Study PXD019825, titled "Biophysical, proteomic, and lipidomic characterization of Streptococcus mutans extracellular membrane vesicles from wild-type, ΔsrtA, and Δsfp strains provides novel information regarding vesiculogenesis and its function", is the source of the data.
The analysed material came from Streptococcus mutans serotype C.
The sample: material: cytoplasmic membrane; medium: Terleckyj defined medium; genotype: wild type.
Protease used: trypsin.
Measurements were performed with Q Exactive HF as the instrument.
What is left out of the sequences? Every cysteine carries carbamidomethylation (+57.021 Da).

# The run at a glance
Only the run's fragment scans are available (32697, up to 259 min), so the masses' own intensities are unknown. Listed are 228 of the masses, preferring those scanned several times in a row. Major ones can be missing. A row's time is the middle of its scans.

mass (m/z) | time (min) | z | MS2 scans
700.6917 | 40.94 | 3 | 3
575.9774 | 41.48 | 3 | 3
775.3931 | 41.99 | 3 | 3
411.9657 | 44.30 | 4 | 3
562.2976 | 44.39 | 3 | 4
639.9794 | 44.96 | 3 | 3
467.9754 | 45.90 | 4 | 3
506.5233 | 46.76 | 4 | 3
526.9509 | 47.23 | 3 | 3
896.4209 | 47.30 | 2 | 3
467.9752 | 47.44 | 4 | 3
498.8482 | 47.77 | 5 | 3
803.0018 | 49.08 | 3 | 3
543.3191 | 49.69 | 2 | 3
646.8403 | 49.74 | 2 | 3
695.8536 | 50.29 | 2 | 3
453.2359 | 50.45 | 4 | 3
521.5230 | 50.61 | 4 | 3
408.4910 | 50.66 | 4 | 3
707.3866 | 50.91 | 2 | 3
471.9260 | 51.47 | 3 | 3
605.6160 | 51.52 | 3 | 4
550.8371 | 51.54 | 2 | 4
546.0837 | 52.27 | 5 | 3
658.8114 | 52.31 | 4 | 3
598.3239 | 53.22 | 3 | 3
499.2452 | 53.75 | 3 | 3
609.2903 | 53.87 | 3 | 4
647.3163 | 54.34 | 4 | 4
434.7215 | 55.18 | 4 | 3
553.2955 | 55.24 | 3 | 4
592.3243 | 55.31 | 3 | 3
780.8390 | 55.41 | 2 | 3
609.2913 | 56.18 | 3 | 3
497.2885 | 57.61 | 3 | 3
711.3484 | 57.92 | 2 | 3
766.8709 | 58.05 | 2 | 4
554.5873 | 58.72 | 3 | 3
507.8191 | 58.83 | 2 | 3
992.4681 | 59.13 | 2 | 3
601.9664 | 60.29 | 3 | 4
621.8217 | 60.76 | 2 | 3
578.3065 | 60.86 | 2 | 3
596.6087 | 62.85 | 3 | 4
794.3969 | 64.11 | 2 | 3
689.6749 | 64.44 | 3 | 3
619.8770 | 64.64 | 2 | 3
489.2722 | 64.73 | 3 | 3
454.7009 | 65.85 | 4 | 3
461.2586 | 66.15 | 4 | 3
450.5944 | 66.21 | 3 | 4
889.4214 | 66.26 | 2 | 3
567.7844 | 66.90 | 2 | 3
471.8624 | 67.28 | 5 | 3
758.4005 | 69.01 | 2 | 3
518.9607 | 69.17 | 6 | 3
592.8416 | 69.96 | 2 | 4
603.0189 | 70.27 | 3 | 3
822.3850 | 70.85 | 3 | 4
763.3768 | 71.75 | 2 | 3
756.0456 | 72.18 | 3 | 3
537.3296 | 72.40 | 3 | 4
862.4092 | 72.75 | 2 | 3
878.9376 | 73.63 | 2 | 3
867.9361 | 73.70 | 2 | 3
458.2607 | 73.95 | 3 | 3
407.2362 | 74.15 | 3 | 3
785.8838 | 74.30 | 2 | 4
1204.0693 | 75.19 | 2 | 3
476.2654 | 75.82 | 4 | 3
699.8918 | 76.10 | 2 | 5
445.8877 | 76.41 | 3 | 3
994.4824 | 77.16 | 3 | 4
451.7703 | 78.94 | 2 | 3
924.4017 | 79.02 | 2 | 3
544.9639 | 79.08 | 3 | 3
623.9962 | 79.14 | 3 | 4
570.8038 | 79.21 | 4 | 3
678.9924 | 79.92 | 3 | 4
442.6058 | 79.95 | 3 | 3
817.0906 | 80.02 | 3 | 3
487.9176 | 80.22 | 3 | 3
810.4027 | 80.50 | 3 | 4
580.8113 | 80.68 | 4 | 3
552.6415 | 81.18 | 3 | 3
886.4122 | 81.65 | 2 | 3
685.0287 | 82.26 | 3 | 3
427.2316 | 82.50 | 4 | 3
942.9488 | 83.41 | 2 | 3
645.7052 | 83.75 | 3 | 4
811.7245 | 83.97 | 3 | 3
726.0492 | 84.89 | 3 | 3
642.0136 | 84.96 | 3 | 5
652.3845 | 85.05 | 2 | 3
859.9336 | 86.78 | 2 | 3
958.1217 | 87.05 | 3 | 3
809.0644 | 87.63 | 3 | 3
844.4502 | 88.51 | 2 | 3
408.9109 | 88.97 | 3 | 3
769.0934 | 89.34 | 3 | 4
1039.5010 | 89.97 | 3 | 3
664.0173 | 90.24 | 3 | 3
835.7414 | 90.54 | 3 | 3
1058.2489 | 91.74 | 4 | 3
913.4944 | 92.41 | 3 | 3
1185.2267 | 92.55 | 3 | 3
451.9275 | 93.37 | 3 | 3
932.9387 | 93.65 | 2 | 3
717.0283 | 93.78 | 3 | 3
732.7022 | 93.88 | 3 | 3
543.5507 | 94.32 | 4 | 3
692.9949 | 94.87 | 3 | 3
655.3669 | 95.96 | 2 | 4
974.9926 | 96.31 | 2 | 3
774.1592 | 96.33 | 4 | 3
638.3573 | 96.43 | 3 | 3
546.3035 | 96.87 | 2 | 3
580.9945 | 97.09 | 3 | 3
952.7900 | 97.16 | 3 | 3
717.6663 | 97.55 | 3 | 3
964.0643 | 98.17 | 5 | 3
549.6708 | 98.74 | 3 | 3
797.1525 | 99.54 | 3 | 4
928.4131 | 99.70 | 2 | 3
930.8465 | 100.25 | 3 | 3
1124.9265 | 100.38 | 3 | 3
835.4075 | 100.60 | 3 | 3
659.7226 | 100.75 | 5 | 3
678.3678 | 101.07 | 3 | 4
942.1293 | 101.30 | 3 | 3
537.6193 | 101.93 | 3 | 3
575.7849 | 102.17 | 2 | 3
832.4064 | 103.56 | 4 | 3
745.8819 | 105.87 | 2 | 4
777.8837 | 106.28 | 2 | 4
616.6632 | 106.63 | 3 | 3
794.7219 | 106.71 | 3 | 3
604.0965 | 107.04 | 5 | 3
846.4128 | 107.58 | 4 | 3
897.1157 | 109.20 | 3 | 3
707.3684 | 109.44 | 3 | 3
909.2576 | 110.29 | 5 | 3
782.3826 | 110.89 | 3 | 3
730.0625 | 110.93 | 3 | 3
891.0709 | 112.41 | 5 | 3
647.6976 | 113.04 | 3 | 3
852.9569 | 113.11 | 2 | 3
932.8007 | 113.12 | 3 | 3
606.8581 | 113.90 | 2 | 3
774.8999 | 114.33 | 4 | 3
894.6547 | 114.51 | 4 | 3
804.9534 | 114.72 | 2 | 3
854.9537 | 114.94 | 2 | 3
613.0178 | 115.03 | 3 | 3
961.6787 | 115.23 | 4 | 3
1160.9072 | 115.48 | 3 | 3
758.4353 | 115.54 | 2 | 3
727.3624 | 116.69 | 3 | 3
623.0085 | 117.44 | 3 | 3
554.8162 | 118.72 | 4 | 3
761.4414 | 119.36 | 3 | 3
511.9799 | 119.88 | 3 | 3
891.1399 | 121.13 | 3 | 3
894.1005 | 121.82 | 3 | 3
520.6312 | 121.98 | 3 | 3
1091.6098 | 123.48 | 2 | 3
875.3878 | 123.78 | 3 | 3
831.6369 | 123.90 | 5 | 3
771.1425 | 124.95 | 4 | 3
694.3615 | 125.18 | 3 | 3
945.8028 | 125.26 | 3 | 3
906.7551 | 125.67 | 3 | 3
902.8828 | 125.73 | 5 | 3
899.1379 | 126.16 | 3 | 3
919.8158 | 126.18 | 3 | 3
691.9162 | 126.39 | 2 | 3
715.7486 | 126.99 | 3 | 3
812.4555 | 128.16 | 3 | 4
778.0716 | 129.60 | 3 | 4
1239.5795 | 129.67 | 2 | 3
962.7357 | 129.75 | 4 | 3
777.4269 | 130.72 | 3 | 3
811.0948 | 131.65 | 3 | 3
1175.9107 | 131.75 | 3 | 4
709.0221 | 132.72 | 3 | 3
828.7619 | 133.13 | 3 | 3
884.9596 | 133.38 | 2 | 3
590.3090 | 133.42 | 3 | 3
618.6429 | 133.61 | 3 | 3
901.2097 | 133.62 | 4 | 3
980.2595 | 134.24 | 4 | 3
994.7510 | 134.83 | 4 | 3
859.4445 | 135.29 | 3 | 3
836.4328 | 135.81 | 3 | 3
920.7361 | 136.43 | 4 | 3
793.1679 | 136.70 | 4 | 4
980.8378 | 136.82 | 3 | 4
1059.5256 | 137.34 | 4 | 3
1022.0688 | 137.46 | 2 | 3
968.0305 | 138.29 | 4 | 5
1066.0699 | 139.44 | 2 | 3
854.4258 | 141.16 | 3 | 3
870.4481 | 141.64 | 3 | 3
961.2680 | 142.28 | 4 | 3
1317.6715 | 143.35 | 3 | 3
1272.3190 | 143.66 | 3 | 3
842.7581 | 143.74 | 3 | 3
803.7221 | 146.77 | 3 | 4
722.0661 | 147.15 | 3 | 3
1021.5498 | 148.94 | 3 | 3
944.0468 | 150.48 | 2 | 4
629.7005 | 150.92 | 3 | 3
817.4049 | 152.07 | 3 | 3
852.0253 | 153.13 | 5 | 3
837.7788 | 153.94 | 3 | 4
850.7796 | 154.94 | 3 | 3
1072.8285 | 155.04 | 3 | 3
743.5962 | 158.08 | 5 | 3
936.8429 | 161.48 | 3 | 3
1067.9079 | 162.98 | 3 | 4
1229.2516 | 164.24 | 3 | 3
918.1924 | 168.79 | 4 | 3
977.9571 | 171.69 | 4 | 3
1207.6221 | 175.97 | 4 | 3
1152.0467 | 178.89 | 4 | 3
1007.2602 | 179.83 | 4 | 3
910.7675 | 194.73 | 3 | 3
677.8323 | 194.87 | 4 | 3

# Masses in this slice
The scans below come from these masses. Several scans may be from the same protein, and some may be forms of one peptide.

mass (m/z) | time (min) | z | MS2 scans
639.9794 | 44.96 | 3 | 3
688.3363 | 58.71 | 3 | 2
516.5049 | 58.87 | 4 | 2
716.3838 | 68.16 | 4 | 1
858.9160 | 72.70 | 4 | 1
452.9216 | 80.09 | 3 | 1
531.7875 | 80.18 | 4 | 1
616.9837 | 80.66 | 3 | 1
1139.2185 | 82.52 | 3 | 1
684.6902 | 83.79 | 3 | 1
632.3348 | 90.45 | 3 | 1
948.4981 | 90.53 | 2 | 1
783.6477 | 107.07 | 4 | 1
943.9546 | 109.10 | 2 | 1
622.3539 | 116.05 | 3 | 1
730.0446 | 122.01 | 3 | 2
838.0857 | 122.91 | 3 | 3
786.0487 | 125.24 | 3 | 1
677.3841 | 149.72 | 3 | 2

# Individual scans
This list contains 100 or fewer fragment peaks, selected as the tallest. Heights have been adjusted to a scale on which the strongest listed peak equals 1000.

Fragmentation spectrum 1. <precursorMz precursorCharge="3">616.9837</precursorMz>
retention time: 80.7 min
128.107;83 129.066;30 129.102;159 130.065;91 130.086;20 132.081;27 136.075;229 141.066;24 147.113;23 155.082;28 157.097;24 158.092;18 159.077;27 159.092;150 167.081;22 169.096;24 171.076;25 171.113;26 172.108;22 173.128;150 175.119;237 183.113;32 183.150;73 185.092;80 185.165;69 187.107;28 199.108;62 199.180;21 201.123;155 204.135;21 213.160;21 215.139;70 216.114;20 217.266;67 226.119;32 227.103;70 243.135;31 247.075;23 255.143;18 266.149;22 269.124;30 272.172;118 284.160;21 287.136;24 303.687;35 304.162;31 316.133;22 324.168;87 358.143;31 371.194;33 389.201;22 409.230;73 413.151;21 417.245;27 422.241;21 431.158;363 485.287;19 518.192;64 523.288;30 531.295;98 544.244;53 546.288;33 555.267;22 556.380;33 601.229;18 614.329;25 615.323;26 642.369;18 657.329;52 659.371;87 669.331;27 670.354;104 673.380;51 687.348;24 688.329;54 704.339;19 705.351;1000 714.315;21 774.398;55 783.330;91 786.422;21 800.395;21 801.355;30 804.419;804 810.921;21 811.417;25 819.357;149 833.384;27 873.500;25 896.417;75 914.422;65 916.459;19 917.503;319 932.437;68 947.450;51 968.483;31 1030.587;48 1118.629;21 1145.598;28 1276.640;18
Explained peaks: y1 at 175.12 | y2 at 304.16 | y3 at 417.25 | y4 at 531.30 | y4^2+ at 266.15 | y6 at 705.35 | y7 at 804.42 | y8 at 917.50 | y9 at 1030.59 | y10 at 1145.60 | y11 at 1276.64 | y14^2+ at 774.40 | b2 at 201.12 | b4 at 389.20 | b7 at 704.34 | b8 at 819.36 | b9 at 932.44 | y1-NH3 at 158.09 | y2-NH3 at 287.14 | y6-H2O at 687.35 | y6-NH3 at 688.33 | y7-H2O at 786.42 | b2-H2O at 183.11 | b3-H2O at 284.16 | b4-H2O at 371.19 | b6-H2O at 555.27 | b8-H2O at 801.36 | b9-H2O at 914.42 | a2 at 173.13 | int SP-CO at 157.10 | int SP-H2O at 167.08 | int VS-H2O at 169.10 | int SP at 185.09 | int LV-CO at 185.17 | int VS at 187.11 | int LV at 213.16 | int LE-CO at 215.14 | int LE at 243.14 | int MD at 247.08 | int PSM at 316.13 | int PSMD at 431.16 | int PSMDI at 544.24 | int PSMDIL at 657.33
Candidate sequences: {"VTTSPSMDILVSSNLER": 0.99}

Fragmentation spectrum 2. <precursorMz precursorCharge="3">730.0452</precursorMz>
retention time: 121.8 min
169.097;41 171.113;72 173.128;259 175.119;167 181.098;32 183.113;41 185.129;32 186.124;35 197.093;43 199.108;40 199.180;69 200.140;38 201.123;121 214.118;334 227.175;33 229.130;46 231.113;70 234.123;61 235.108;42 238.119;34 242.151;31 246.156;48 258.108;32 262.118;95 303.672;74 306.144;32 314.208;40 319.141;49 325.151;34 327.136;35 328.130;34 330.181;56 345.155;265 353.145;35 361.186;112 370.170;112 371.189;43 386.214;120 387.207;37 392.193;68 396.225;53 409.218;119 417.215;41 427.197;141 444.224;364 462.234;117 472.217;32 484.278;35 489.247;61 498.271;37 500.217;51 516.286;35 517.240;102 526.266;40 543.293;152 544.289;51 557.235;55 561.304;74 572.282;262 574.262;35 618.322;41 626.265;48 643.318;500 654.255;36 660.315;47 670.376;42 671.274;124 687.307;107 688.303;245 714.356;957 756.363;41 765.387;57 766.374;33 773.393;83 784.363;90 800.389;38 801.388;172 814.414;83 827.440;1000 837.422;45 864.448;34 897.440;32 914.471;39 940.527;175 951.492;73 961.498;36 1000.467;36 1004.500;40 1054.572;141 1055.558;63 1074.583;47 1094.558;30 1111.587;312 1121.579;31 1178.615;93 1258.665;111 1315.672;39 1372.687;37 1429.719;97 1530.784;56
Explained peaks: y1 at 175.12 | y2 at 246.16 | y3 at 409.22 | y4 at 572.28 | y5 at 643.32 | y6 at 714.36 | y7 at 827.44 | y8 at 940.53 | y9 at 1054.57 | y10 at 1111.59 | y11 at 1258.67 | y12 at 1372.69 | y13 at 1429.72 | y15^2+ at 814.41 | y17^2+ at 914.47 | b2 at 214.12 | b3 at 361.19 | b4 at 462.23 | b5 at 561.30 | y2-NH3 at 229.13 | y3-NH3 at 392.19 | y10-NH3 at 1094.56 | b2-NH3 at 197.09 | b4-H2O at 444.22 | b5-H2O at 543.29 | a2 at 186.12 | int PT-CO at 171.11 | int TV-CO at 173.13 | int PT-H2O at 181.10 | int TV-H2O at 183.11 | int LA at 185.13 | int PT at 199.11 | int IL-CO at 199.18 | int TV at 201.12 | int IL at 227.18 | int NF-CO at 234.12 | int AY at 235.11 | int NF at 262.12 | int AAY at 306.14 | int GNF at 319.14 | int YY at 327.14 | int PTGN at 370.17 | int PTGNF at 517.24 | int PTGNFG at 574.26
Candidate sequences: {"VNFTVPTGNFGNILAAYYAR": 0.99}

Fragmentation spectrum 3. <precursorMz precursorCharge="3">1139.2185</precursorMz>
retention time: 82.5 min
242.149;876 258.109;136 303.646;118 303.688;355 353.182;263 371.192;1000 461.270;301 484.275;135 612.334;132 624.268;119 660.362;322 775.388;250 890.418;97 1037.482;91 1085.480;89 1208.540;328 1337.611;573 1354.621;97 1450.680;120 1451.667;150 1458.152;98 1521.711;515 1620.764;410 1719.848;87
Explained peaks: y4 at 461.27 | y6 at 660.36 | y7 at 775.39 | y8 at 890.42 | y9 at 1037.48 | y11 at 1208.54 | y12 at 1337.61 | y13 at 1450.68 | y14 at 1521.71 | y15 at 1620.76 | y16 at 1719.85 | b2 at 242.15 | b3 at 371.19 | b4 at 484.28 | b5 at 612.33 | y27-NH3^2+ at 1458.15 | b3-H2O at 353.18 | int QE at 258.11
Candidate sequences: {"IQELQMTTQVGDNTHVVAIEGNFDDAQTNVK": 0.99}

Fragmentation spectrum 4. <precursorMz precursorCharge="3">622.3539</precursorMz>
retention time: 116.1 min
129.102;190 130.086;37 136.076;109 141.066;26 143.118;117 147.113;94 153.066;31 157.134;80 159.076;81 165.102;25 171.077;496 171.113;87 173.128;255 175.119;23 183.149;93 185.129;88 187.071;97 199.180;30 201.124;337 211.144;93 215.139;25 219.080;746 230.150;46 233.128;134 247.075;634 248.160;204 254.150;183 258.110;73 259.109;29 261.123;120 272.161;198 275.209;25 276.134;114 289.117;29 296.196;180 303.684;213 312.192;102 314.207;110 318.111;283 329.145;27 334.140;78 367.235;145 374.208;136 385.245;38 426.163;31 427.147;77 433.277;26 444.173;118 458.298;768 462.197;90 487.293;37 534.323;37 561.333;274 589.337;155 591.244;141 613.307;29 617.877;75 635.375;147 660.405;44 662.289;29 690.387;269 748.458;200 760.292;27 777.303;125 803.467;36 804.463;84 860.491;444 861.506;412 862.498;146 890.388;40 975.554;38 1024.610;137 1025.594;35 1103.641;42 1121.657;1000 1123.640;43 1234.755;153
Explained peaks: y1 at 147.11 | y2 at 275.21 | y4 at 433.28 | y5 at 534.32 | y6 at 635.38 | y7 at 748.46 | y9 at 1024.61 | y10 at 1121.66 | y10^2+ at 561.33 | y11 at 1234.76 | y11^2+ at 617.88 | b2 at 247.08 | b3 at 318.11 | y1-H2O at 129.10 | y1-NH3 at 130.09 | y10-H2O at 1103.64 | b6-H2O at 613.31 | a2 at 219.08 | int ALS-H2O at 254.15 | int ALS at 272.16 | int LSI-H2O at 296.20 | int LSI at 314.21 | int LPY at 374.21 | int ALSI at 385.25 | int ILPY at 487.29 | immonium Y at 136.08
Candidate sequences: {"DMALSILPYLLTTSAKK": 0.99}
Probable co-eluting peptide: DAFQEADIIGITMPITK [z=3] - b2 at 187.07 | y2 at 248.16 | b3 at 334.14 | y4 at 458.30 | b4 at 462.20 | y5 at 589.34 | b5 at 591.24 | y6 at 690.39 | b7 at 777.30 | y7 at 803.47 | y8 at 860.49 | b8 at 890.39

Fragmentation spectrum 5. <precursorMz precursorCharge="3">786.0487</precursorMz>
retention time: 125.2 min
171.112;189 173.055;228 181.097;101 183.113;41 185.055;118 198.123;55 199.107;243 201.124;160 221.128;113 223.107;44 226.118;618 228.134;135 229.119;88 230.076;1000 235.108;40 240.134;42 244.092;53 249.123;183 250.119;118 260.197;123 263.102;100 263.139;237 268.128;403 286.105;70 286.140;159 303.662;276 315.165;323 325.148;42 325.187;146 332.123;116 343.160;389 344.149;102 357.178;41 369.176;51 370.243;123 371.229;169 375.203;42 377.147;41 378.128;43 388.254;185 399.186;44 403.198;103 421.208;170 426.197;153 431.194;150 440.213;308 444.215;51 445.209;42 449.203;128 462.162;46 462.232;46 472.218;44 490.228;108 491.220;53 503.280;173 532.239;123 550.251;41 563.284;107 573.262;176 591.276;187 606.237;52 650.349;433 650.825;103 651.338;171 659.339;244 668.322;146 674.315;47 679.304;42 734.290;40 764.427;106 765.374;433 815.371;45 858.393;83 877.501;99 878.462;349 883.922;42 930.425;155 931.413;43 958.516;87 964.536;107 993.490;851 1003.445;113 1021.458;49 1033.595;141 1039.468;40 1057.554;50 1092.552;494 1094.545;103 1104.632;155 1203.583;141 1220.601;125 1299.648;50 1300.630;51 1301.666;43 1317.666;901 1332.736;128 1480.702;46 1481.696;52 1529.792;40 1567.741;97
Explained peaks: y2 at 260.20 | y3 at 388.25 | y4 at 503.28 | y5 at 650.35 | y6 at 765.37 | y7 at 878.46 | y8 at 993.49 | y9 at 1092.55 | y10 at 1220.60 | y11 at 1317.67 | y11^2+ at 659.34 | b2 at 173.06 | b3 at 230.08 | b4 at 343.16 | b5 at 490.23 | b6 at 591.28 | b10 at 1039.47 | y3-H2O at 370.24 | y3-NH3 at 371.23 | y10-NH3 at 1203.58 | y11-H2O at 1299.65 | y11-NH3 at 1300.63 | y11-NH3^2+ at 650.83 | b4-H2O at 325.15 | b5-H2O at 472.22 | b6-H2O at 573.26 | b9-H2O at 858.39 | b10-H2O at 1021.46 | a4 at 315.17 | a5 at 462.23 | a6 at 563.28 | int GL at 171.11 | int TP-H2O at 181.10 | int PQ-CO at 198.12 | int TP at 199.11 | int DL-CO at 201.12 | int FT-CO at 221.13 | int PQ at 226.12 | int QV at 228.13 | int DL at 229.12 | int DF-CO at 235.11 | int DQ at 244.09 | int FT at 249.12 | int DF at 263.10 | int PTS-H2O at 268.13 | int PTS at 286.14 | int PQV at 325.19 | int DQL at 357.18 | int GGLF at 375.20 | int DFD at 378.13 | int PQVD at 440.21 | int PTSY at 449.20 | int PQVDLD at 668.32 | int PTSYPQ at 674.32
Candidate sequences: {"DGGLFTPTSYPQVDLDFDQLK": 0.99}

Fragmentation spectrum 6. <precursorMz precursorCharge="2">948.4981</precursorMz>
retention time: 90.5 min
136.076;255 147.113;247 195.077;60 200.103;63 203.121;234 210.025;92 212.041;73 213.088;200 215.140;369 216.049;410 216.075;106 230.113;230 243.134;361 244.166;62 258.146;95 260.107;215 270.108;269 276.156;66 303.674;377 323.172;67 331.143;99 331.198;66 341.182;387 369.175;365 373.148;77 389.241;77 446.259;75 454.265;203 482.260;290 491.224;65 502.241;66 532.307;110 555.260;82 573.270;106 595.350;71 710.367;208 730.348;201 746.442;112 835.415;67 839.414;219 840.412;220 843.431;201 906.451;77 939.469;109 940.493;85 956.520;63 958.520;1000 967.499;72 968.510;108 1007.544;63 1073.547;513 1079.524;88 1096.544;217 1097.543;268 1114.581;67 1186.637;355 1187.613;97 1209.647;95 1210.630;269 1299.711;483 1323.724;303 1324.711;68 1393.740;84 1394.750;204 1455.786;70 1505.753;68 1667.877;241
Explained peaks: y1 at 147.11 | y2 at 276.16 | y3 at 389.24 | y7 at 839.41 | y8 at 967.50 | y9 at 1096.54 | y10 at 1209.65 | y12 at 1393.74 | b2 at 243.13 | b4 at 502.24 | b5 at 573.27 | y2-H2O at 258.15 | y9-NH3 at 1079.52 | b5-H2O at 555.26 | a2 at 215.14 | parent-NH3^2+ at 939.47 | int MQA at 331.14 | immonium Y at 136.08 | y7 iso1 at 840.41 | y8 iso1 at 968.51 | y9 iso1 at 1097.54 | y12 iso1 at 1394.75
Candidate sequences: {"ELMQALIEKGEYTLEK via the M+1 peak": 0.98}

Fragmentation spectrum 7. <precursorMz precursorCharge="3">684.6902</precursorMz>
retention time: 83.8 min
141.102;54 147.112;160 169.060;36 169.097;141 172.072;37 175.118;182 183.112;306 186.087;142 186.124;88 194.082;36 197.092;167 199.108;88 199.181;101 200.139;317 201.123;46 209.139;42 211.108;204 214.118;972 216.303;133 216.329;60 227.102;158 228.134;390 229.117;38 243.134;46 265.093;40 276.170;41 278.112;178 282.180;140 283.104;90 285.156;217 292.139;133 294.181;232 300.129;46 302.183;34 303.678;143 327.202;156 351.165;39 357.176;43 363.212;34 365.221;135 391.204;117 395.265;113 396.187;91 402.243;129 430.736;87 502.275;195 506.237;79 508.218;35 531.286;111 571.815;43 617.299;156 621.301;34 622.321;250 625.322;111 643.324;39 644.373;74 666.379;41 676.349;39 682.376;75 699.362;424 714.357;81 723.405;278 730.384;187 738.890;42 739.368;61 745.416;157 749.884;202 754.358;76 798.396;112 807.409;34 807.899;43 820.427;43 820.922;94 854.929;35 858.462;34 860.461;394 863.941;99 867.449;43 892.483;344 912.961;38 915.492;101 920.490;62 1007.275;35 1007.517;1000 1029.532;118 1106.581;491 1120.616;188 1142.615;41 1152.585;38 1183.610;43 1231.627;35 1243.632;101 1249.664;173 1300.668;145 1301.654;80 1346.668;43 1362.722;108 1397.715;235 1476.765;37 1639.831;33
Explained peaks: y1 at 147.11 | y2 at 294.18 | y3 at 365.22 | y3^2+ at 183.11 | y6 at 666.38 | y7 at 723.41 | y8 at 860.46 | y8^2+ at 430.74 | y9 at 1007.52 | y10 at 1120.62 | y11 at 1249.66 | y11^2+ at 625.32 | y12 at 1362.72 | y13 at 1476.77 | y13^2+ at 738.89 | y14 at 1639.83 | y14^2+ at 820.43 | y16^2+ at 912.96 | b2 at 228.13 | b3 at 285.16 | y2-H2O at 276.17 | y11-H2O at 1231.63 | y13-NH3^2+ at 730.38 | b2-NH3 at 211.11 | b4-NH3 at 396.19 | a2 at 200.14 | int NGQ at 300.13 | int NLE at 357.18
Candidate sequences: {"LNGQYNLELFHGSTIAFK": 0.99}
Probable co-eluting peptide: VNIIDTPGHVDFTIEVQR [z=3] - y1 at 175.12 | b2 at 214.12 | b3 at 327.20 | y3 at 402.24 | y4 at 531.29 | y5 at 644.37 | y6 at 745.42 | y7 at 892.48 | y9 at 1106.58 | y11 at 1300.67 | y12 at 1397.72

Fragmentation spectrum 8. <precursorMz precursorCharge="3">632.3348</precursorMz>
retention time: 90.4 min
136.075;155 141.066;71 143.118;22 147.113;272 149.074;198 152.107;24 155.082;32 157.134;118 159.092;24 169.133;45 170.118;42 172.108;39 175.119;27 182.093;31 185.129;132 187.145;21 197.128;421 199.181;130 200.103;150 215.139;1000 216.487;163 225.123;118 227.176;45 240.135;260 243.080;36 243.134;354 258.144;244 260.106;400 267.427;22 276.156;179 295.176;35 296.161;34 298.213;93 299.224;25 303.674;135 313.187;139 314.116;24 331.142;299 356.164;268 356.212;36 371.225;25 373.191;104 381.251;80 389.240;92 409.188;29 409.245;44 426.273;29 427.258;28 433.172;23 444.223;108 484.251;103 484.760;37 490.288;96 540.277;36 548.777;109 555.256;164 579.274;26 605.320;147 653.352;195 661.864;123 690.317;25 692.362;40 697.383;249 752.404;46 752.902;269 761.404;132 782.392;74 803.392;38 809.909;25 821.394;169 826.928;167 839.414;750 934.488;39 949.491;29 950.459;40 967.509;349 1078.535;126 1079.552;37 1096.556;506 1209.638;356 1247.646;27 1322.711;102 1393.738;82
Explained peaks: y1 at 147.11 | y2 at 276.16 | y3 at 389.24 | y4 at 490.29 | y5 at 653.35 | y6 at 782.39 | y7 at 839.41 | y8 at 967.51 | y8^2+ at 484.25 | y9 at 1096.56 | y9^2+ at 548.78 | y10 at 1209.64 | y10^2+ at 605.32 | y11 at 1322.71 | y11^2+ at 661.86 | y12 at 1393.74 | y12^2+ at 697.38 | y13^2+ at 761.40 | y14^2+ at 826.93 | b2 at 243.13 | y2-H2O at 258.14 | y3-H2O at 371.23 | y7-H2O at 821.39 | y8-H2O at 949.49 | y9-H2O at 1078.54 | y13-H2O^2+ at 752.40 | y13-NH3^2+ at 752.90 | b2-H2O at 225.12 | b3-H2O at 356.16 | b5-H2O at 555.26 | a2 at 215.14 | int AL-CO at 157.13 | int QA-CO at 172.11 | int AL at 185.13 | int LI-CO at 199.18 | int QA at 200.10 | int LI at 227.18 | int MQ at 260.11 | int ALI at 298.21 | int QAL at 313.19 | int MQA at 331.14 | int LMQ at 373.19 | int QALI at 426.27 | int ALIE at 427.26 | immonium Y at 136.08
Candidate sequences: {"ELMQALIEKGEYTLEK": 0.99}

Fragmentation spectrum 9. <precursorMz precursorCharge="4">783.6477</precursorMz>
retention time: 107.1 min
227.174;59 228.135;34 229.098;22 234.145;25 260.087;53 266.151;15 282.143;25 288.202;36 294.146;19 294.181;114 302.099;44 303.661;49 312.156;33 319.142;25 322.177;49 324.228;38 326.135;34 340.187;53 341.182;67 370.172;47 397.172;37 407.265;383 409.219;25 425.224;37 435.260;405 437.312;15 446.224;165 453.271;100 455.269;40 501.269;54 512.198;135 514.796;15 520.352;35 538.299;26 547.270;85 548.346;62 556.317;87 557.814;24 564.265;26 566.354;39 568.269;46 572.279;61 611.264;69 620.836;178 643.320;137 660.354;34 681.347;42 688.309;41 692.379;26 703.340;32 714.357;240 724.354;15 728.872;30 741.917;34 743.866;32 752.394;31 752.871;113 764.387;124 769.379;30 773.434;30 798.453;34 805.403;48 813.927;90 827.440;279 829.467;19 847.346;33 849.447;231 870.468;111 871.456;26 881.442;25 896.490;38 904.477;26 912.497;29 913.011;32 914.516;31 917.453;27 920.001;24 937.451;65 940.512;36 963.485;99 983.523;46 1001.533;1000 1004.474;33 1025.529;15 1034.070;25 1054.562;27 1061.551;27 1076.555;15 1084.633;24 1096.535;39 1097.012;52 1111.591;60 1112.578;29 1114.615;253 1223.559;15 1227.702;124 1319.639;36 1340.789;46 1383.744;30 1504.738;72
Relative to scan 2, the neutral mass is about 943.45 Da heavier. Shared peaks include scan 2's y3, y4, y5, y6, y7, y8, y9 and y10. Moved by the same mass: that scan's b5 to 1504.74 (b14 here).
Explained peaks: y3 at 409.22 | y4 at 572.28 | y5 at 643.32 | y6 at 714.36 | y7 at 827.44 | y8 at 940.51 | y9 at 1054.56 | y10 at 1111.59 | b3 at 260.09 | b5 at 501.27 | b13^2+ at 703.34 | b14 at 1504.74 | b14^2+ at 752.87 | b18^2+ at 937.45 | b21^2+ at 1096.54 | y15-H2O^2+ at 805.40 | b14-H2O^2+ at 743.87
Candidate sequences: {"SGDIKN[Deamidated]GDRVNFTVPTGNFGNILAAYYAR": 0.65, "SGDIKNGDRVN[Deamidated]FTVPTGNFGNILAAYYAR": 0.20}
The peaks do not settle the modification site.

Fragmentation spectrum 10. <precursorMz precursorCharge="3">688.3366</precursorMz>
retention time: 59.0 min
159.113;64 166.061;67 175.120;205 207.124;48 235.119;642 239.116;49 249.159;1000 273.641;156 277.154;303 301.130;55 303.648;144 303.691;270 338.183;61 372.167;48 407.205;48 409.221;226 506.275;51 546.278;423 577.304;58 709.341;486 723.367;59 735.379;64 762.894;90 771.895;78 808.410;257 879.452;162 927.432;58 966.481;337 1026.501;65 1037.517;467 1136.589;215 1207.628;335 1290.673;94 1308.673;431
Explained peaks: y1 at 175.12 | y2 at 338.18 | y3 at 409.22 | y4 at 546.28 | y4^2+ at 273.64 | y5 at 709.34 | y6 at 808.41 | y7 at 879.45 | y8 at 966.48 | y9 at 1037.52 | y10 at 1136.59 | y11 at 1207.63 | y12 at 1308.67 | y13^2+ at 723.37 | y14^2+ at 771.90 | b2 at 277.15 | b8 at 927.43 | b9 at 1026.50 | y12-H2O at 1290.67 | y14-H2O^2+ at 762.89 | a2 at 249.16 | int PH-CO at 207.12 | int PH at 235.12 | int HT at 239.12 | int YH at 301.13 | int YHA at 372.17 | int PHTA at 407.21 | int PHTAV at 506.28
Candidate sequences: {"YIEDPHTAVASAVYHAYR": 0.99}

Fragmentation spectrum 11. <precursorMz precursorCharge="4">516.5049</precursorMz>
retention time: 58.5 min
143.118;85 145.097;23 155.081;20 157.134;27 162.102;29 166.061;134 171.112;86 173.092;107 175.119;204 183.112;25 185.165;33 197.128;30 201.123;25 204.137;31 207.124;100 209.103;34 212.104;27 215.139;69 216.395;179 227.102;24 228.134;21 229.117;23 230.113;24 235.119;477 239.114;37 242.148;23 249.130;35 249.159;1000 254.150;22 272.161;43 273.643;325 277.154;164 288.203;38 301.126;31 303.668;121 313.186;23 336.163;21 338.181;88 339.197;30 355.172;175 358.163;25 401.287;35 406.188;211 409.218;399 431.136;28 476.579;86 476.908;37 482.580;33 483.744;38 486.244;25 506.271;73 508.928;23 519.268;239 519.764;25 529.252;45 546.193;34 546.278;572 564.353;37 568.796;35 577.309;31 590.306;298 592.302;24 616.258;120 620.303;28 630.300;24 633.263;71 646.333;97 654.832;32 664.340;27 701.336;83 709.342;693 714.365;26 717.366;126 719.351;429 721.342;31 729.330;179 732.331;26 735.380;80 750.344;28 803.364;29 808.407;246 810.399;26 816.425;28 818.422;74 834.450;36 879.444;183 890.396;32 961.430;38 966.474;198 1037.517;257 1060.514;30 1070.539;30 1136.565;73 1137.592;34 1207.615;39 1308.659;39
Same neutral mass as scan 10, at another charge and at about the same time. Shared peaks include scan 10's y5, y6, y7, y8, y9, y10, y11 and y12.
Explained peaks: y1 at 175.12 | y2 at 338.18 | y3 at 409.22 | y4 at 546.28 | y4^2+ at 273.64 | y5 at 709.34 | y5^2+ at 355.17 | y6 at 808.41 | y7 at 879.44 | y8 at 966.47 | y8^2+ at 483.74 | y9 at 1037.52 | y9^2+ at 519.27 | y10 at 1136.57 | y10^2+ at 568.80 | y11 at 1207.62 | y12 at 1308.66 | y12^2+ at 654.83 | y13^3+ at 482.58 | b2 at 277.15 | b17^3+ at 630.30 | y4-NH3 at 529.25 | y12-NH3^2+ at 646.33 | y13-H2O^2+ at 714.37 | a2 at 249.16 | int AV-CO at 143.12 | int TA-CO at 145.10 | int TA-H2O at 155.08 | int AV at 171.11 | int TA at 173.09 | int PH-CO at 207.12 | int HA at 209.10 | int ASA-H2O at 212.10 | int ASA at 230.11 | int PH at 235.12 | int HT at 239.11 | int AVA at 242.15 | int TAV-H2O at 254.15 | int TAV at 272.16 | int PHT at 336.16 | int IED at 358.16 | int PHTAV at 506.27 | int PHTAVA at 577.31
Candidate sequences: {"YIEDPHTAVASAVYHAYR": 0.99}

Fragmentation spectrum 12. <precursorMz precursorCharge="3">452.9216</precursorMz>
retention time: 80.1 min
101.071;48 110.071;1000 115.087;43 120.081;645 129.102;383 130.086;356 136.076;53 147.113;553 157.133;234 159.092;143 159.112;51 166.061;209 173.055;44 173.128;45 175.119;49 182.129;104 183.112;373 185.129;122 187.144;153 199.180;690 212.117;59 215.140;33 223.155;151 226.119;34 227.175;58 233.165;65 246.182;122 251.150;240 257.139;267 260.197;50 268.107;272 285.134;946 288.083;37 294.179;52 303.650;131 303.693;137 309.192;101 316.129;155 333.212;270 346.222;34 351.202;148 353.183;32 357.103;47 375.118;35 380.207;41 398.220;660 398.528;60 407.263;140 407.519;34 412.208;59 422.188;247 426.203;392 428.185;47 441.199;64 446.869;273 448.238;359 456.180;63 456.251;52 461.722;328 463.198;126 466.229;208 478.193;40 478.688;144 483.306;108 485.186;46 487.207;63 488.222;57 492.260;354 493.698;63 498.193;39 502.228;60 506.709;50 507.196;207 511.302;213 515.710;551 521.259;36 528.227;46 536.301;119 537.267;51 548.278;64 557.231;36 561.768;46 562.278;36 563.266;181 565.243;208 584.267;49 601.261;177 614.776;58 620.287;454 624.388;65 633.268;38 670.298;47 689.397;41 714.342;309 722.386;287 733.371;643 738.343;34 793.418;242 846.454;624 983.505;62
Explained peaks: y1 at 147.11 | y2 at 246.18 | y3 at 333.21 | y4 at 448.24 | y5 at 563.27 | y6 at 620.29 | y7 at 733.37 | y8 at 846.45 | y9 at 983.51 | y9^2+ at 492.26 | b2 at 227.18 | b4 at 511.30 | b5 at 624.39 | y1-H2O at 129.10 | y1-NH3 at 130.09 | b5-H2O^2+ at 303.69 | a2 at 199.18 | a4 at 483.31 | int GN[Deamidated]D at 288.08 | int IFH at 398.22 | immonium H at 110.07 | immonium F at 120.08
Candidate sequences: {"LIFHLLGN[Deamidated]DSVK": 0.99}

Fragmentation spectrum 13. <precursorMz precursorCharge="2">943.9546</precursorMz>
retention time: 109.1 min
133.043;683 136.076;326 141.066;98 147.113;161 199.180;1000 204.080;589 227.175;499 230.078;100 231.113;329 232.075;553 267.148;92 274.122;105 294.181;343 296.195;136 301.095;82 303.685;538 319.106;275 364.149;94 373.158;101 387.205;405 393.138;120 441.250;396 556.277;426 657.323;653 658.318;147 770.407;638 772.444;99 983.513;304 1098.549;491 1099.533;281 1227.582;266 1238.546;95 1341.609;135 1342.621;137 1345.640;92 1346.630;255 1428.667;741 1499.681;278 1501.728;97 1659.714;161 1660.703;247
Explained peaks: y1 at 147.11 | y2 at 294.18 | y3 at 441.25 | y4 at 556.28 | y5 at 657.32 | y6 at 770.41 | y8 at 983.51 | y9 at 1098.55 | y10 at 1227.58 | y12 at 1428.67 | y14 at 1659.71 | b2 at 227.18 | b3 at 387.21 | a2 at 199.18 | int CA-CO at 204.08 | int N[Deamidated]N at 230.08 | int CA at 232.08 | int IC at 274.12 | int CAS-H2O at 301.10 | int CAS at 319.11 | int TDF at 364.15 | immonium C(cam) at 133.04 | y14 iso1 at 1660.70
Candidate sequences: {"LICASNEN[Deamidated]NVLTDFFK via the M+1 peak": 0.85}

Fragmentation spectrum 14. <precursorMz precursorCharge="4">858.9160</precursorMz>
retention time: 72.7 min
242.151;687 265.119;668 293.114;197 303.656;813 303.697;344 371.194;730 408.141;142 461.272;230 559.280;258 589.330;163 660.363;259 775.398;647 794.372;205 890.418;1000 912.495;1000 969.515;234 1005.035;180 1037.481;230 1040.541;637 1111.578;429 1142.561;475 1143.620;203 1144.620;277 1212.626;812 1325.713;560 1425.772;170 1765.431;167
Explained peaks: y4 at 461.27 | y5 at 589.33 | y6 at 660.36 | y7 at 775.40 | y8 at 890.42 | y9 at 1037.48 | b2 at 242.15 | b3 at 371.19
Candidate sequences: {"IQELQM[Oxidation]TTQVGDNTHVVAIEGNFDDAQTNVK via the M+1 peak": 0.80}

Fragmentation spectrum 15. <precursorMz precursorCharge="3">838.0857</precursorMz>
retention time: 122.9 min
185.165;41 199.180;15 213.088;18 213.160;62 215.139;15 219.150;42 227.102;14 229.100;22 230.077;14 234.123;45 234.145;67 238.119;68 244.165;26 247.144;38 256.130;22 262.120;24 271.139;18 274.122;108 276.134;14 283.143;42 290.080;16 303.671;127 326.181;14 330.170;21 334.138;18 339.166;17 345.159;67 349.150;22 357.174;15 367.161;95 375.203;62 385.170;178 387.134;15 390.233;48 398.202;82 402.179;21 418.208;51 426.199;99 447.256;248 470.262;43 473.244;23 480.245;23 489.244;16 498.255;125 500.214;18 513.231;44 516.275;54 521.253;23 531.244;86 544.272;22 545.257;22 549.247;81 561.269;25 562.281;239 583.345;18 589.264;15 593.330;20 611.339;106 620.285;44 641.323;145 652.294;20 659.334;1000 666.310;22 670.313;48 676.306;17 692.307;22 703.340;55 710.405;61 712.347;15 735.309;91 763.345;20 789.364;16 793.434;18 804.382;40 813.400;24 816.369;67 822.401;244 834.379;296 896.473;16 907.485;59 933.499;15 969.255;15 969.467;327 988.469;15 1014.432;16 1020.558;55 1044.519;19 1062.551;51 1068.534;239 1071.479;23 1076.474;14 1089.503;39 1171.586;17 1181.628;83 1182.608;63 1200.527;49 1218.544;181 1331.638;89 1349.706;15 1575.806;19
Explained peaks: y2 at 234.15 | y4 at 390.23 | y5 at 447.26 | y6 at 562.28 | y7 at 659.33 | y7^2+ at 330.17 | y8 at 822.40 | y9 at 969.47 | y10 at 1068.53 | y11 at 1181.63 | b3 at 274.12 | b4 at 345.16 | b5 at 402.18 | b6 at 549.25 | b7 at 620.29 | b8 at 735.31 | b9 at 834.38 | b12 at 1089.50 | b13 at 1218.54 | b14 at 1331.64 | y6-H2O at 544.27 | y6-NH3 at 545.26 | y7-H2O at 641.32 | y8-H2O at 804.38 | b9-H2O at 816.37 | b13-H2O at 1200.53 | a6 at 521.25 | int IV-CO at 185.17 | int PN[Deamidated] at 213.09 | int IV at 213.16 | int VF-CO at 219.15 | int N[Deamidated]GG at 230.08 | int PGT-H2O at 238.12 | int VF at 247.14 | int PGT at 256.13 | int AGF at 276.13 | int FAD at 334.14 | int PGTE at 385.17 | int PN[Deamidated]GGV at 426.20 | int PGTEI at 498.26 | int PN[Deamidated]GGVS at 513.23 | int PGTEII at 611.34
Candidate sequences: {"AAMAGFADVPGTEIIVFYPN[Deamidated]GGVSK": 0.99}

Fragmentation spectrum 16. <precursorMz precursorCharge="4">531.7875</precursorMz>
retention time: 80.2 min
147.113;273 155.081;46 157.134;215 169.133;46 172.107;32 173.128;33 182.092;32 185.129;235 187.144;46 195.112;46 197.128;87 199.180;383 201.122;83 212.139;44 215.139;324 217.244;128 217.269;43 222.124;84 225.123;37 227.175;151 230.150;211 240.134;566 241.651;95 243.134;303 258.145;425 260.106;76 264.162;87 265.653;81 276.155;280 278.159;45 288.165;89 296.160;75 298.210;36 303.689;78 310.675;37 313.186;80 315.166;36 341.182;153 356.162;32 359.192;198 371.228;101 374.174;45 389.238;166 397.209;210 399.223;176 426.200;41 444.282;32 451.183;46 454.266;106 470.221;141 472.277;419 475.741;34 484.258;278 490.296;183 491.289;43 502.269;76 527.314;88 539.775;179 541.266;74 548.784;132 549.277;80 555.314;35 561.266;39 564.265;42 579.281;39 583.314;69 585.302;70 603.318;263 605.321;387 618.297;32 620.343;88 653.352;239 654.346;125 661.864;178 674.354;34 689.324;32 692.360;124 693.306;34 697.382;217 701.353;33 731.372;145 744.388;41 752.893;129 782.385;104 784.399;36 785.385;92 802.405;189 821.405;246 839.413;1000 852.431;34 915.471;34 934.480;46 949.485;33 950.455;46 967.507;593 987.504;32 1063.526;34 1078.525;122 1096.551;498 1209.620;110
Compared with scan 8, the neutral mass is about 229.14 Da heavier. Recurring here: scan 8's y7, y8, y8^2+, y9, y9^2+, y10^2+, y11^2+ and y12^2+. Moved by the same mass: scan 8's b2 to 472.28 (b4 here).
Explained peaks: y1 at 147.11 | y2 at 276.16 | y3 at 389.24 | y5 at 653.35 | y6 at 782.39 | y7 at 839.41 | y8 at 967.51 | y8^2+ at 484.26 | y9 at 1096.55 | y9^2+ at 548.78 | y10^2+ at 605.32 | y11^2+ at 661.86 | y12^2+ at 697.38 | b2 at 230.15 | b3 at 359.19 | b4 at 472.28 | b5 at 603.32 | b6 at 731.37 | b7 at 802.41 | y2-H2O at 258.15 | y3-H2O at 371.23 | y7-H2O at 821.41 | y8-NH3^2+ at 475.74 | y9-H2O^2+ at 539.78 | y13-NH3^2+ at 752.89 | b2-H2O at 212.14 | b3-H2O at 341.18 | b4-H2O at 454.27 | b5-H2O at 585.30 | b7-H2O at 784.40 | b7-NH3 at 785.39 | a4 at 444.28 | int AL-CO at 157.13 | int AL at 185.13 | int TL-CO at 187.14 | int TL-H2O at 197.13 | int LI-CO at 199.18 | int TL at 215.14 | int EL-H2O at 225.12 | int LI at 227.18 | int EL at 243.13 | int MQ at 260.11 | int ALI at 298.21 | int QAL at 313.19 | int EKG at 315.17 | int ELM-H2O at 356.16 | int ELM at 374.17 | int GEYT at 451.18 | int KELM at 502.27
Candidate sequences: {"TKELMQALIEKGEYTLEK": 0.99}

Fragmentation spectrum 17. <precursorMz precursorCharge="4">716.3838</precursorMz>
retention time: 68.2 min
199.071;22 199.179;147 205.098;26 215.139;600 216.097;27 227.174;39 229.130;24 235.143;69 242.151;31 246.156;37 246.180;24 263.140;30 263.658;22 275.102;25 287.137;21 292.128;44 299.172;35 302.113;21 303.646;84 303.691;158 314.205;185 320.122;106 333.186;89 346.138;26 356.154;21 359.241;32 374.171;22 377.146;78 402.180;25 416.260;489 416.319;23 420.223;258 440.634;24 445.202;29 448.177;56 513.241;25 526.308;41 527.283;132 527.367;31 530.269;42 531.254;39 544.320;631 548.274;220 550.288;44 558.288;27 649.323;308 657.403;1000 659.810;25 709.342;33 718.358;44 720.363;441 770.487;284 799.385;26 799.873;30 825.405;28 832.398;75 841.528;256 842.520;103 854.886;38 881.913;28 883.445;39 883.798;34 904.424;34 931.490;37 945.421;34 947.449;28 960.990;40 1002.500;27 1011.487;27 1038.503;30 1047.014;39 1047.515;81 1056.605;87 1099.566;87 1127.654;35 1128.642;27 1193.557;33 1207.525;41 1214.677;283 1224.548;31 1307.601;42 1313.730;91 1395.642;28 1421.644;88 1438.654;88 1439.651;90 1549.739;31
Explained peaks: y2 at 246.16 | y3 at 359.24 | y4 at 416.26 | y5 at 544.32 | y6 at 657.40 | y7 at 770.49 | y8 at 841.53 | y10 at 1056.61 | y11 at 1127.65 | y12 at 1214.68 | y13 at 1313.73 | b2 at 215.14 | b3 at 314.21 | b10 at 1193.56 | b11 at 1307.60 | b12 at 1421.64 | b13 at 1549.74 | b14^3+ at 550.29 | b18^2+ at 1011.49 | b19^2+ at 1047.01 | y2-NH3 at 229.13 | b8-H2O at 931.49 | b9-NH3 at 1047.52 | b18-H2O^2+ at 1002.50 | b19-NH3^2+ at 1038.50 | int IL-CO at 199.18 | int QS at 216.10 | int IL at 227.17 | int VY-CO at 235.14 | int LQ at 242.15 | int VY at 263.14 | int YQ at 292.13 | int LQG at 299.17
Candidate sequences: {"TLVYQSTRDENNKVSASQAILQGLAR": 0.99}

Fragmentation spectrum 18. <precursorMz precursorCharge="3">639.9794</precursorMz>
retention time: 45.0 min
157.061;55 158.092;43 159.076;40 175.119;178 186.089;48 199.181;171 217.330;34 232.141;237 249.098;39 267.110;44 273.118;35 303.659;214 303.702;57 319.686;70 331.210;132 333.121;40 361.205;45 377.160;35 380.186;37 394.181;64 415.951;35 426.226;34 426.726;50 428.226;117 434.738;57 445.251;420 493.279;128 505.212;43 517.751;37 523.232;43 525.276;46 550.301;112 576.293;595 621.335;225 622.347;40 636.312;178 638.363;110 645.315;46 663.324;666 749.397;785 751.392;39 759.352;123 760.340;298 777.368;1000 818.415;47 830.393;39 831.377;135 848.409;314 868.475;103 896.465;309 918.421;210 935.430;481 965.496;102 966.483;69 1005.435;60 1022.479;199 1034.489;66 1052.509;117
Explained peaks: y1 at 175.12 | y2 at 232.14 | y3 at 331.21 | y4 at 445.25 | y5 at 576.29 | y6 at 663.32 | y7 at 777.37 | y8 at 848.41 | y9 at 935.43 | y10 at 1022.48 | b4 at 493.28 | b5 at 550.30 | b6 at 621.34 | b7 at 749.40 | b8 at 896.47 | y1-NH3 at 158.09 | y4-NH3 at 428.23 | y6-H2O at 645.32 | y7-H2O at 759.35 | y7-NH3 at 760.34 | y7-H2O^2+ at 380.19 | y8-H2O at 830.39 | y8-NH3 at 831.38 | y9-NH3 at 918.42 | y10-NH3 at 1005.44 | b9-H2O at 965.50 | b10-H2O at 1052.51 | a2 at 199.18 | a8 at 868.48 | int SA at 159.08 | int AN at 186.09 | int EH-H2O at 249.10 | int EH at 267.11 | int SAN at 273.12
Candidate sequences: {"LLEHGAQFSSANSMNVGR": 0.99}

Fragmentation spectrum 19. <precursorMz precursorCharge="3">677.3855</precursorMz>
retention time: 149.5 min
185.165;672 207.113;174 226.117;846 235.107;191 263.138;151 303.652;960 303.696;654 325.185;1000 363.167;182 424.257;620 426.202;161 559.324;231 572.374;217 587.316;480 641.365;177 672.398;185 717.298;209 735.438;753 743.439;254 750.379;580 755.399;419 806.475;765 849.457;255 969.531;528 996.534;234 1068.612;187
Explained peaks: y5 at 572.37 | y6 at 735.44 | y7 at 806.48 | y8 at 969.53 | y9 at 1068.61 | a2 at 185.17 | int VPQ at 325.19 | int YAQ at 363.17 | int VPQV at 424.26 | int VYY at 426.20 | int PQVVY at 587.32 | int PQVVYY at 750.38
Candidate sequences: {"LVPQVVYYVYAYAQLLK": 0.90}

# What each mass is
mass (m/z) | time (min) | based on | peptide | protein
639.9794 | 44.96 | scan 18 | LLEHGAQFSSANSMNVGR | thrC
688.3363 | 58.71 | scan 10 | YIEDPHTAVASAVYHAYR | thrC
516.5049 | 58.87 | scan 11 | YIEDPHTAVASAVYHAYR | thrC
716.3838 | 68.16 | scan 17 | TLVYQSTRDENNKVSASQAILQGLAR | a variant or close relative of thrC
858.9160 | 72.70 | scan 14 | IQELQM[Oxidation]TTQVGDNTHVVAIEGNFDDAQTNVK via the M+1 peak (uncertain) | thrC, if the peptide is right
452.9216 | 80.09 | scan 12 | LIFHLLGN[Deamidated]DSVK | thrC
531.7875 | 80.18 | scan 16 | TKELMQALIEKGEYTLEK | thrC
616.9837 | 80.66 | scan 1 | VTTSPSMDILVSSNLER | thrC
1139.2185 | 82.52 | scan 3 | IQELQMTTQVGDNTHVVAIEGNFDDAQTNVK | thrC
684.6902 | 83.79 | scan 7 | LNGQYNLELFHGSTIAFK | thrC
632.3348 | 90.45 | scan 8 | ELMQALIEKGEYTLEK | thrC
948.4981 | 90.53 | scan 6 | ELMQALIEKGEYTLEK via the M+1 peak | thrC
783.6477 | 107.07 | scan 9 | SGDIKN[Deamidated]GDRVNFTVPTGNFGNILAAYYAR (site uncertain) | thrC
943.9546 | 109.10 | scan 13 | LICASNEN[Deamidated]NVLTDFFK via the M+1 peak | thrC
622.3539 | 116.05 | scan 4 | DMALSILPYLLTTSAKK | thrC
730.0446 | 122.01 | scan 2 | VNFTVPTGNFGNILAAYYAR | thrC
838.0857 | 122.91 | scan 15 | AAMAGFADVPGTEIIVFYPN[Deamidated]GGVSK | thrC
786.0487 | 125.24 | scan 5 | DGGLFTPTSYPQVDLDFDQLK | thrC
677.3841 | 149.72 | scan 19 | LVPQVVYYVYAYAQLLK | thrC

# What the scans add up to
- Scans 1, 2, 3, 4, 5, 6, 7, 8, 9, 10, 11, 12, 13, 15, 16, 17, 18 and 19: 16 peptides of Threonine synthase (thrC, Q8DWH9) or of its close relatives. Scan 14 may belong here too.